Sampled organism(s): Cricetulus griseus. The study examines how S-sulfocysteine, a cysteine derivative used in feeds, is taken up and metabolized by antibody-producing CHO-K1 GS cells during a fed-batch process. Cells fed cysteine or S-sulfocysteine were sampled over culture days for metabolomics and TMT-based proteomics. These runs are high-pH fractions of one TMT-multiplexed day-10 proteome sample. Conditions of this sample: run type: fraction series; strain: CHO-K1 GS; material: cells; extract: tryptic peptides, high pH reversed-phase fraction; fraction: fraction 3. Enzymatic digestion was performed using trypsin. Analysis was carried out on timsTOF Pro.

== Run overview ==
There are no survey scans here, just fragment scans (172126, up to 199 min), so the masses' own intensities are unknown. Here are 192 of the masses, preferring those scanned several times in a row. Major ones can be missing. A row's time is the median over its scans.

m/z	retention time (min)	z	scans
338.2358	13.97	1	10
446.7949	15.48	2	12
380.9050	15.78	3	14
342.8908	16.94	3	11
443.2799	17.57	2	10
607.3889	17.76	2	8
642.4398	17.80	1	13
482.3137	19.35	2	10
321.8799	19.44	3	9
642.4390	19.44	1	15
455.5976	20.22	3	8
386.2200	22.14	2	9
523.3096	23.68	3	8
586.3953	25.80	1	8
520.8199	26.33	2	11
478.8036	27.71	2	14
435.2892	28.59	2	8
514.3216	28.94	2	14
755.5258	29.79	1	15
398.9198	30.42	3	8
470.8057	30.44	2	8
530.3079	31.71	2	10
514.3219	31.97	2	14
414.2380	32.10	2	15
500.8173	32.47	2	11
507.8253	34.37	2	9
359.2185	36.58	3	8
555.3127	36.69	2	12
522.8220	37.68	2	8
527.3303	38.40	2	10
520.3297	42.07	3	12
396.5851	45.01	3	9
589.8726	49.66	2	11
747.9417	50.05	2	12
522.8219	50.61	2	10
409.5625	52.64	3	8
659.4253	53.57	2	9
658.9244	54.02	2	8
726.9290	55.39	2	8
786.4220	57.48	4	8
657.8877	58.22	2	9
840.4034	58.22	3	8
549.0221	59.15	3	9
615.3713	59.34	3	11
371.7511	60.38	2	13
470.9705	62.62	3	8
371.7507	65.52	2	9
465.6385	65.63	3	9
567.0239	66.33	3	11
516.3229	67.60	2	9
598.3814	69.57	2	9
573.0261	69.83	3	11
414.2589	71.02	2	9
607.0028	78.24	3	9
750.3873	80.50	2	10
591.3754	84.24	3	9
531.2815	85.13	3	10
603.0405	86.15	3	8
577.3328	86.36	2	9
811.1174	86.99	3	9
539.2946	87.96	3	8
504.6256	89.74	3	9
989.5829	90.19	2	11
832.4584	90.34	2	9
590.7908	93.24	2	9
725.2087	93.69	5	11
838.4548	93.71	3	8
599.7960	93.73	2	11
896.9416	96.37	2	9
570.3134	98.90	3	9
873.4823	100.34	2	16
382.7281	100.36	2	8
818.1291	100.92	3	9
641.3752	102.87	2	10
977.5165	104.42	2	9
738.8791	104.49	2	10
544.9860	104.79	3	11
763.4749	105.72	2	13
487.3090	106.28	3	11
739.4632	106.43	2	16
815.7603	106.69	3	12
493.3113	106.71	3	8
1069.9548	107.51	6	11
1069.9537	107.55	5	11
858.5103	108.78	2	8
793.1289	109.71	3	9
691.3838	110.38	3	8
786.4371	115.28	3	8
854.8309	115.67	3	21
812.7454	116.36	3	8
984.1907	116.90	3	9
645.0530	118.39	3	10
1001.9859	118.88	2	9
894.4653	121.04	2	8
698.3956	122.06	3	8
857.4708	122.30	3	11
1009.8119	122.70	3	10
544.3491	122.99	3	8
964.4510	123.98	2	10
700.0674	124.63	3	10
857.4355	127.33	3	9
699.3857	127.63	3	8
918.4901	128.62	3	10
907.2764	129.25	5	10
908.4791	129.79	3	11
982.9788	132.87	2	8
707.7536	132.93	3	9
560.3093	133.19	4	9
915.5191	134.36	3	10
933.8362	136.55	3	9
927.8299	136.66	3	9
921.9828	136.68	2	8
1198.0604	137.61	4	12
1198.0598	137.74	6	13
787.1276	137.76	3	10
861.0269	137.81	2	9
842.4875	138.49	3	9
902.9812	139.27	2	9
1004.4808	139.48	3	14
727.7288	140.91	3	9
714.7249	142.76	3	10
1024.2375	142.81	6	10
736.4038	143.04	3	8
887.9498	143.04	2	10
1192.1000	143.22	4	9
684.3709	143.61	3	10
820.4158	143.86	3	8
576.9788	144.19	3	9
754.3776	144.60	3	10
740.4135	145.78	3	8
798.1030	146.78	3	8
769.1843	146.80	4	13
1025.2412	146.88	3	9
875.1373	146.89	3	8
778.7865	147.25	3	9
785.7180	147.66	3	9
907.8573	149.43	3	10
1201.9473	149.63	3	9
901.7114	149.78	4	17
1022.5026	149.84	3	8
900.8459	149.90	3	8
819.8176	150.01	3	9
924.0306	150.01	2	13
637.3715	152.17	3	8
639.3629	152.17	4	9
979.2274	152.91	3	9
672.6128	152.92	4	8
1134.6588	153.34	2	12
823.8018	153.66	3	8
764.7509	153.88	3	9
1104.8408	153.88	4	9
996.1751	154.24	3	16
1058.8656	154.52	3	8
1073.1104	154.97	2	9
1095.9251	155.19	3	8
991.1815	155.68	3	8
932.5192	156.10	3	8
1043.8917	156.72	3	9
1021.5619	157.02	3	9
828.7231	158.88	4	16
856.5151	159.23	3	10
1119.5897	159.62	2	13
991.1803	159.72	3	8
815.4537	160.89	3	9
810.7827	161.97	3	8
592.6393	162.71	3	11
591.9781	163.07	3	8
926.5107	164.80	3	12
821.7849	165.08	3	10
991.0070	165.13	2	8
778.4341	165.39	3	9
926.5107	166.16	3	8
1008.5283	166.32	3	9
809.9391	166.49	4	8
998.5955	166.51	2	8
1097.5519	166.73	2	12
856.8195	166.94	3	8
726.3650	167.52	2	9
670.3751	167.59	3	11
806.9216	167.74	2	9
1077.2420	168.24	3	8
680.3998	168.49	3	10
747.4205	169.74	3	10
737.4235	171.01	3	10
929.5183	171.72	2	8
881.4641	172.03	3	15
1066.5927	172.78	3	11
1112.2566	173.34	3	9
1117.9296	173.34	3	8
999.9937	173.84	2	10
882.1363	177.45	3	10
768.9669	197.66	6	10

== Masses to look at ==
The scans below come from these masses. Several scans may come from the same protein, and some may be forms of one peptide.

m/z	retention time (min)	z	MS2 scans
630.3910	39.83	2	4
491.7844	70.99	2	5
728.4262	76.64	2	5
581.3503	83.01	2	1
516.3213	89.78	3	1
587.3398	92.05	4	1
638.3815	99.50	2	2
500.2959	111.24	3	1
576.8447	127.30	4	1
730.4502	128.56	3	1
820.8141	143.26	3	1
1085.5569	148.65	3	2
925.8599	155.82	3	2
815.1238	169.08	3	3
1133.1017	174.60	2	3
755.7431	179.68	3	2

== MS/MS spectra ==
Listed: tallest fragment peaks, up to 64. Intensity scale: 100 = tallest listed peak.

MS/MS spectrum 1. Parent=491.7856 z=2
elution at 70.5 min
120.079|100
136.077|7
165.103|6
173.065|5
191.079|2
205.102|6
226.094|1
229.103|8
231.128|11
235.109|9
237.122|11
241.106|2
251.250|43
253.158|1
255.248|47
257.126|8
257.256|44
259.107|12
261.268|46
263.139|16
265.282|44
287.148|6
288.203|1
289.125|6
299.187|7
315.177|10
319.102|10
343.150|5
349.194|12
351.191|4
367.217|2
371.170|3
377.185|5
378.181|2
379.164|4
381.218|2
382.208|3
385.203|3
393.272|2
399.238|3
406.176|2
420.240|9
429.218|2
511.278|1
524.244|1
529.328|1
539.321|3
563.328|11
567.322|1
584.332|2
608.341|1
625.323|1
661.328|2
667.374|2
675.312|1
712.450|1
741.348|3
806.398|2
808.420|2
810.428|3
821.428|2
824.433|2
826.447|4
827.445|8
Putative peptide: unassigned

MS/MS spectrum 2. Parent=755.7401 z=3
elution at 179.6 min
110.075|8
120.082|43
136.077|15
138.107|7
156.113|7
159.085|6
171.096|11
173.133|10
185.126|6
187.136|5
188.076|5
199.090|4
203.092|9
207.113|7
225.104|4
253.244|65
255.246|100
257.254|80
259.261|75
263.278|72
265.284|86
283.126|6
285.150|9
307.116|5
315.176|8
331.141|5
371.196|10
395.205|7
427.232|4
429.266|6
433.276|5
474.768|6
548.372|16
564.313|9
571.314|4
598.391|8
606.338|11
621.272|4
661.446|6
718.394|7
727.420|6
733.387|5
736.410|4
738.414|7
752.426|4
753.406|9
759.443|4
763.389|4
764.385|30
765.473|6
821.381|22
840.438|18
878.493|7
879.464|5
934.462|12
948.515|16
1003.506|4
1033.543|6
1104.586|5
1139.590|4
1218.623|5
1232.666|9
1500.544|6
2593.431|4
Putative peptide: (tmtpro)-QMAEIAVNAVLTVADMER
P(correct): 90%
Assignments:
433.276 b1
564.313 b2
621.272 y5
764.385 b4
821.381 y7
934.462 y8
948.515 b6
1033.543 y9
1104.586 y10
1218.623 y11
1232.666 b9

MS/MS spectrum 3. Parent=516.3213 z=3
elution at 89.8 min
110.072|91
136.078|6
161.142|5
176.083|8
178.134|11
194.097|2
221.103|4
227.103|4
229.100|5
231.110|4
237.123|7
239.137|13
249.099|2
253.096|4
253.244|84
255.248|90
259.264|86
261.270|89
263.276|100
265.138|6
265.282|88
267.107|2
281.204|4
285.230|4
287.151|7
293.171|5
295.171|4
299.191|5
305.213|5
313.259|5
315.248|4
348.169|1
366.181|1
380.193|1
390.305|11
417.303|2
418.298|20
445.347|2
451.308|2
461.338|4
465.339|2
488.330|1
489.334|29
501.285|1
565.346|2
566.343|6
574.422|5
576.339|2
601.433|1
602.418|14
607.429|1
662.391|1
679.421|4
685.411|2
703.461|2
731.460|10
Putative peptide: (tmtpro)-IAIEHLDK(tmtpro)
P(correct): 80%
Assignments:
110.072 imm H
305.213 intact tag
380.193 int IEH
390.305 a1
418.298 b1
461.338 a2
489.334 b2
566.343 y2
574.422 a3
602.418 b3
703.461 a4
731.460 b4

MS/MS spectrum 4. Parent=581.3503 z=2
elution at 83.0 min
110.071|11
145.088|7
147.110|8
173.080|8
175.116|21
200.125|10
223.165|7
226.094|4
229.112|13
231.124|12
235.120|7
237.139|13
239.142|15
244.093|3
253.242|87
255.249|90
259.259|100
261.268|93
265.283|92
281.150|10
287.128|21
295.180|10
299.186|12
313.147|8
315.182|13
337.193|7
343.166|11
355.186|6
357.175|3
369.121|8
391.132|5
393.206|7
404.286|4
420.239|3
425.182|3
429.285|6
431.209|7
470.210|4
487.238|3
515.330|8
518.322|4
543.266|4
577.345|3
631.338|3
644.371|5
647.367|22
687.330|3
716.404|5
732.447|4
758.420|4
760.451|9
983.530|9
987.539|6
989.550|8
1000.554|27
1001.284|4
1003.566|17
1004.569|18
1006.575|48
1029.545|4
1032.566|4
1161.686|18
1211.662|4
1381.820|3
Putative peptide: (tmtpro)-VNEILNR
P(correct): 90%
Assignments:
175.116 y1
404.286 b1
515.330 y4
518.322 b2
644.371 y5
647.367 b3
758.420 y6
760.451 b4
1161.686 parent

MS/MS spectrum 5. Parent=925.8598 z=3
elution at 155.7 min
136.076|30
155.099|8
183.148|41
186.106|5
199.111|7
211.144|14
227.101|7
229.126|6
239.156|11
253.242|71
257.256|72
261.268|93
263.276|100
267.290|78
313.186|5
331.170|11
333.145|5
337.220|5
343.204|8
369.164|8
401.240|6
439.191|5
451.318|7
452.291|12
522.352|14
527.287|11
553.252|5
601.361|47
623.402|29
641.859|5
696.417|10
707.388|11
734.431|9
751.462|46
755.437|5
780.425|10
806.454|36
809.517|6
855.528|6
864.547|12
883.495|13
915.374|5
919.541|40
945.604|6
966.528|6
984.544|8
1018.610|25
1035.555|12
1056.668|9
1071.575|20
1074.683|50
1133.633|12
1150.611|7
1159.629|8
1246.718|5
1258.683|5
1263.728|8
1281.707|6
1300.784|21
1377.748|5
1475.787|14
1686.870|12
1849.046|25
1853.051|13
Putative peptide: (tmtpro)-ISDSVLVDINDPEPLIQTAK(tmtpro)
P(correct): 99%
Assignments:
451.318 y1
522.352 y2
623.402 y3
707.388 b4
734.431 y4-NH3
751.462 y4
806.454 b5
864.547 y5
919.541 b6
1018.610 b7
1056.668 y7-H2O
1074.683 y7
1133.633 b8
1246.718 b9
1300.784 y9
1475.787 b11

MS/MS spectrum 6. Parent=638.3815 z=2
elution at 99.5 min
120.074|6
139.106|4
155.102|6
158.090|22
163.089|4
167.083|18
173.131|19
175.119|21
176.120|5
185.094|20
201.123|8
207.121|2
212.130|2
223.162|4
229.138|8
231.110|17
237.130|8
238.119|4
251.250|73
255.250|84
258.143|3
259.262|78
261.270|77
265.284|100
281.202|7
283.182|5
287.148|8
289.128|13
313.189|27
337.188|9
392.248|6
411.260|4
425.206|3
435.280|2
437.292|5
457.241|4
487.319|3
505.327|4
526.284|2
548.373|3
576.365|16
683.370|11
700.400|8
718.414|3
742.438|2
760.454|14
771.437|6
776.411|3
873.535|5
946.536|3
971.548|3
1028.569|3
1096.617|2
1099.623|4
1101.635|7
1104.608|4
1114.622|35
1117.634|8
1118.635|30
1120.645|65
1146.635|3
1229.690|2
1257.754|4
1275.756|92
Putative peptide: (tmtpro)-SLAPSLLDR
P(correct): 90%
Assignments:
158.090 y1-NH3
175.119 y1
176.120 y1 M+1
392.248 b1
487.319 b2-H2O
505.327 b2
548.373 a3
576.365 b3
683.370 y6-NH3
700.400 y6
742.438 b5-H2O
760.454 b5
771.437 y7
873.535 b6
1101.635 b8
1275.756 parent

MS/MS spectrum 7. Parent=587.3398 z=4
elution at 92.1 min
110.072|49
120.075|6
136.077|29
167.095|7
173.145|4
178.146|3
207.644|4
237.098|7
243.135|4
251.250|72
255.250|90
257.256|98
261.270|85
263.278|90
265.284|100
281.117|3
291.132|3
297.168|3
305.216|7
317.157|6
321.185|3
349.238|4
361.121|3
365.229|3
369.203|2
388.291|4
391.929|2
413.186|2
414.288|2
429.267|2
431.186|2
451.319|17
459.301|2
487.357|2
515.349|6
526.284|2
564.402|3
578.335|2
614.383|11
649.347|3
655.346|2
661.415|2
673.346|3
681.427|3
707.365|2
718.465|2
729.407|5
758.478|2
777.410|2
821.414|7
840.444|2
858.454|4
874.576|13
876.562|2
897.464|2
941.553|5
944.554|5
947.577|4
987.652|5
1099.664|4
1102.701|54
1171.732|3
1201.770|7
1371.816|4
Putative peptide: (tmtpro)-HK(tmtpro)LDVTSVEDYK(tmtpro)
P(correct): 99%
Assignments:
110.072 imm H
136.077 imm Y
305.216 intact tag
451.319 y1
578.335 b10^3
614.383 y2
729.407 y3
840.444 y4-H2O
858.454 y4
874.576 b2
987.652 b3
1102.701 b4
1201.770 b5
1371.816 b7-H2O

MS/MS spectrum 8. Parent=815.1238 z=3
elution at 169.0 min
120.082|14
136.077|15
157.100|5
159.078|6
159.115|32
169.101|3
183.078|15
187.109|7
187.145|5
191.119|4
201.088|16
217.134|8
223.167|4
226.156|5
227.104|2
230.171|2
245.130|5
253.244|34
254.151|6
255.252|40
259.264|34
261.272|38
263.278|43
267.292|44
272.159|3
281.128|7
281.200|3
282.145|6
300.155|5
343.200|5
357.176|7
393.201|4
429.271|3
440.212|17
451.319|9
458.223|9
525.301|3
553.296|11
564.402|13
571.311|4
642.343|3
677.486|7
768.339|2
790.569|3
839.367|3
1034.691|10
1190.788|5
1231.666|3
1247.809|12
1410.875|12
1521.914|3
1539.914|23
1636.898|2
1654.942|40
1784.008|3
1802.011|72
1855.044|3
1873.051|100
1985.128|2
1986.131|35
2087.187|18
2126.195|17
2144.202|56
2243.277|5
Putative peptide: (ac)-ASVGTLAFDEYGRPFLIIK(tmtpro)
P(correct): 99%
Assignments:
120.082 imm F
136.077 imm Y
183.078 b2-H2O
187.109 int SV
201.088 b2
217.134 int PF-CO
245.130 int PF
272.159 a3
282.145 b3-H2O
300.155 b3
357.176 b4
440.212 b5-H2O
451.319 y1
458.223 b5
553.296 b6-H2O
564.402 y2
571.311 b6
642.343 b7
677.486 y3
790.569 y4
1034.691 y6
1190.788 y7
1247.809 y8
1410.875 y9
1521.914 y10-H2O
1539.914 y10
1654.942 y11
1784.008 y12-H2O
1802.011 y12
1855.044 y13-H2O
1873.051 y13
1986.131 y14
2087.187 y15
2126.195 y16-H2O
2144.202 y16
2243.277 y17

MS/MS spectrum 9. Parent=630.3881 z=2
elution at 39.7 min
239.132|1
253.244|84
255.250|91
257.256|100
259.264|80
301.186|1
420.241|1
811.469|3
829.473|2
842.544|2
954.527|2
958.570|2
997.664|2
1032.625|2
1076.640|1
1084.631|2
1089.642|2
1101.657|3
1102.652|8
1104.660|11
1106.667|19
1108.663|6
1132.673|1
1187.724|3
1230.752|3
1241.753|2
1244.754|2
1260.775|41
Putative peptide: unknown

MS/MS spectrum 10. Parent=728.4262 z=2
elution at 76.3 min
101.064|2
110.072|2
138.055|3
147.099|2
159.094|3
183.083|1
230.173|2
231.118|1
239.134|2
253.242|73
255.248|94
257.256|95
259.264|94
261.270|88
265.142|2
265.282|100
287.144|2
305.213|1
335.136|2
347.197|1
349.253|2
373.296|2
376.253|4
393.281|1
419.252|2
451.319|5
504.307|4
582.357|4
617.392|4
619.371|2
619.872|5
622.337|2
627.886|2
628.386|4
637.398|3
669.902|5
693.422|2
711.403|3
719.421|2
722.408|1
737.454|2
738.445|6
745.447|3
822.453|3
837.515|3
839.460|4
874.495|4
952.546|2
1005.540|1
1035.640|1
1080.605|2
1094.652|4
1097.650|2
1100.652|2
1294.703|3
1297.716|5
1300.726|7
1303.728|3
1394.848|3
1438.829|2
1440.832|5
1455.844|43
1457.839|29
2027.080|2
Putative peptide: (tmtpro)-AQIQEMK(tmtpro)
P(correct): 85%
Assignments:
305.213 intact tag
376.253 b1
451.319 y1
504.307 b2
582.357 y2
617.392 b3
711.403 y3
719.421 parent-H2O^2
745.447 b4
839.460 y4
874.495 b5
952.546 y5
1005.540 b6
1080.605 y6
1455.844 parent

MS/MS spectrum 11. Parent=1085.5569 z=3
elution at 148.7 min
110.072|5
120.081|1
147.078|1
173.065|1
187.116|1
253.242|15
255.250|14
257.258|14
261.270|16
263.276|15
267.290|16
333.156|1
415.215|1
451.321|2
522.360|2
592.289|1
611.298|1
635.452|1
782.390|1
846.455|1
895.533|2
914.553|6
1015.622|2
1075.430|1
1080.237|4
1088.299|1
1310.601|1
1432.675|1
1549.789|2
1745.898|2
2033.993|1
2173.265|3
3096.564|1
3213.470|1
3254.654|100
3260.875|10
Putative peptide: (tmtpro)-DGDVTVTNDGATILSMMDVDHQIAK(tmtpro)
P(correct): 60%
Assignments:
110.072 imm H
451.321 y1
522.360 y2
592.289 b3
635.452 y3
846.455 y12^2
1310.601 b22^2
1432.675 b12-H2O
1745.898 b15-H2O
3254.654 parent

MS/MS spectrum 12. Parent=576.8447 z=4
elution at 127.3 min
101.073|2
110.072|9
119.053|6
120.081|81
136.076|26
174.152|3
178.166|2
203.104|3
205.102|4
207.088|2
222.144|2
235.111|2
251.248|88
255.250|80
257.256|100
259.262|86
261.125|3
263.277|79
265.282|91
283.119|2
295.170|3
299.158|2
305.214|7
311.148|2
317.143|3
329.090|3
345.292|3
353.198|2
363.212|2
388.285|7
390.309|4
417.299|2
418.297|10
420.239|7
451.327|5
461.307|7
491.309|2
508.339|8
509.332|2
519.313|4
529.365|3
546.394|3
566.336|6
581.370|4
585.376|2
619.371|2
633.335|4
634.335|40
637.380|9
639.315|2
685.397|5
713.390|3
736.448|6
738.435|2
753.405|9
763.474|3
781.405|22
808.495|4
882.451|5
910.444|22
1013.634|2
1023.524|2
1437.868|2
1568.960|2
Putative peptide: (tmtpro)-DVDFELIK(tmtpro)VEGK(tmtpro)
P(correct): 99%
Assignments:
120.081 imm F
305.214 intact tag
420.239 b1
491.309 a2
508.339 y2
519.313 b2
619.371 y3-H2O
634.335 b3
637.380 y3
736.448 y4
753.405 a4
781.405 b4
882.451 a5
910.444 b5
1023.524 b6

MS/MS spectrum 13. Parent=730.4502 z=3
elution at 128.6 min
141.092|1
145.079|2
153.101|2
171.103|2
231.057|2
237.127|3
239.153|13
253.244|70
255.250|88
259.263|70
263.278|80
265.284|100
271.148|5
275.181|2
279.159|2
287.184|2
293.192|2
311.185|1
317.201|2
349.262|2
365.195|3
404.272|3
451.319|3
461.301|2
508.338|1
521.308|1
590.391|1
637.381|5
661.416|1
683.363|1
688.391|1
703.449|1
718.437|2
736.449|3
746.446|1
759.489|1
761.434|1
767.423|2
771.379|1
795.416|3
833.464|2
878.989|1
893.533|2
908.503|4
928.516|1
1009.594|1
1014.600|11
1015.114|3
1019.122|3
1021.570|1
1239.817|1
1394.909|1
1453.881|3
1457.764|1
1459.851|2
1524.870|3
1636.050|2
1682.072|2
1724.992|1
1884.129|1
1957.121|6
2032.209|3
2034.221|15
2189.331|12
Against scan 12, this peptide measures about 115.02 Da lighter. Recurring here: scan 12's y2, y3 and y4. Shifted by that mass: scan 12's b5 to 795.416 (b4 here), b6 to 908.503 (b5 here).
Putative peptide: (tmtpro)-VDFELIK(tmtpro)VEGK(tmtpro)
P(correct): 90%
Assignments:
451.319 y1
508.338 y2
637.381 y3
718.437 y4-H2O
736.449 y4
767.423 a4
795.416 b4
893.533 y10^2
908.503 b5
1021.570 b6
1394.909 y7
1453.881 b7
2189.331 parent

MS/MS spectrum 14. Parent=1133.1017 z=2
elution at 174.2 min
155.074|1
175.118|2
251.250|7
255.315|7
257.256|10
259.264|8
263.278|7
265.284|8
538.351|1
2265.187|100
Putative peptide: (tmtpro)-QMAEIAVNAVLTVADMER
P(correct): 60%
Assignments:
175.118 y1
2265.187 parent

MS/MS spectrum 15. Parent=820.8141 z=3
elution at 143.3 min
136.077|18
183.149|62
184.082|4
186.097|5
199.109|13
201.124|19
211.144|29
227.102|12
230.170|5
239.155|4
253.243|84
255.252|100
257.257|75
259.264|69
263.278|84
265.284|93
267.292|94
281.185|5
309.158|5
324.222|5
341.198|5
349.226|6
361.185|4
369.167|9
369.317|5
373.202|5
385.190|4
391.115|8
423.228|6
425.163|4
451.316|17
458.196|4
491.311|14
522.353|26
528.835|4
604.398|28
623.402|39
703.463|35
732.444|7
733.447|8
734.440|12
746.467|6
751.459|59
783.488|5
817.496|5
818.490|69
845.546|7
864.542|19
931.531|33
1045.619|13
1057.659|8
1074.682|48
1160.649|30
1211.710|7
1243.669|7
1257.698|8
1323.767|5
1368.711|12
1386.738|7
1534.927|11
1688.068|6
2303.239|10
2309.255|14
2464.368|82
Compared with scan 5, the neutral mass is about 315.14 Da lighter. Recurring here: scan 5's y1, y2, y3, y4, y5 and y7. Shifted by that mass: that scan's b5 to 491.311 (b2 here), b6 to 604.398 (b3 here), b7 to 703.463 (b4 here), b8 to 818.490 (b5 here), b11 to 1160.649 (b8 here).
Putative peptide: (tmtpro)-SVLVDINDPEPLIQTAK(tmtpro)
P(correct): 99%
Assignments:
451.316 y1
491.311 b2
522.353 y2
528.835 y7-H2O^2
604.398 b3
623.402 y3
703.463 b4
733.447 y4-H2O
734.440 y4-NH3
751.459 y4
818.490 b5
864.542 y5
1045.619 b7
1057.659 y7-NH3
1074.682 y7
1160.649 b8
1257.698 b9
1368.711 b10-H2O
1386.738 b10

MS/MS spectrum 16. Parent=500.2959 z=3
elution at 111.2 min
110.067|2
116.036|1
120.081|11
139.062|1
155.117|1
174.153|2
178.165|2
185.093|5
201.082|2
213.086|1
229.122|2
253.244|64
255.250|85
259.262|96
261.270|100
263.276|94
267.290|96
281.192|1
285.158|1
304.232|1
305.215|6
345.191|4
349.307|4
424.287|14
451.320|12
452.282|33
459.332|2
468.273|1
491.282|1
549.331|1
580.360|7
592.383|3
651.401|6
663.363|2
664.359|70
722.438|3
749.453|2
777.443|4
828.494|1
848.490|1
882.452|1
Putative peptide: (tmtpro)-FPDLAAEK(tmtpro)
P(correct): 99%
Assignments:
120.081 imm F
305.215 intact tag
424.287 a1
451.320 y1
452.282 b1
549.331 b2
580.360 y2
651.401 y3
664.359 b3
722.438 y4
749.453 a4
777.443 b4
848.490 b5

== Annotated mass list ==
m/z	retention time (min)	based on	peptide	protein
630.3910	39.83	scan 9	no label	-
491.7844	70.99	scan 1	no label	-
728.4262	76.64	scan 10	(tmtpro)-AQIQEMK(tmtpro)	Ccdc25
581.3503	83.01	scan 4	(tmtpro)-VNEILNR	Ccdc25
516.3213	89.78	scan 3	(tmtpro)-IAIEHLDK(tmtpro) (uncertain)	Cct5, if the peptide is right
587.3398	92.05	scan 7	(tmtpro)-HK(tmtpro)LDVTSVEDYK(tmtpro)	Cct5
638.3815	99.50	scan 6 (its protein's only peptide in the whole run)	(tmtpro)-SLAPSLLDR	Protein kish (A0A061ICQ1) (rests on one peptide)
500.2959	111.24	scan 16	(tmtpro)-FPDLAAEK(tmtpro)	Ccdc25
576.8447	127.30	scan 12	(tmtpro)-DVDFELIK(tmtpro)VEGK(tmtpro)	Cct5
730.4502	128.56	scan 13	(tmtpro)-VDFELIK(tmtpro)VEGK(tmtpro)	Cct5
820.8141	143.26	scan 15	(tmtpro)-SVLVDINDPEPLIQTAK(tmtpro)	Cct5
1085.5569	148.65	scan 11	(tmtpro)-DGDVTVTNDGATILSMMDVDHQIAK(tmtpro) (uncertain)	Cct5, if the peptide is right
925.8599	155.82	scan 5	(tmtpro)-ISDSVLVDINDPEPLIQTAK(tmtpro)	Cct5
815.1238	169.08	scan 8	(ac)-ASVGTLAFDEYGRPFLIIK(tmtpro)	Cct5
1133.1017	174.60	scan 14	(tmtpro)-QMAEIAVNAVLTVADMER (uncertain)	Cct5, if the peptide is right
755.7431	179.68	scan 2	(tmtpro)-QMAEIAVNAVLTVADMER	Cct5

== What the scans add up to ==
- Scans 2, 5, 7, 8, 12, 13 and 15: 7 peptides of T-complex protein 1 subunit epsilon (Cct5, G3H7K5). These scans cover residues 2-20, 151-170, 184-201, 203-214 and 264-275 of its 541 residues. Scans 3, 11 and 14 may belong here too.
- Scans 4, 10 and 16: 3 peptides of Coiled-coil domain-containing protein 25 (Ccdc25, A0A8C2M417). These scans cover residues 126-132, 141-148 and 161-167 of its 208 residues.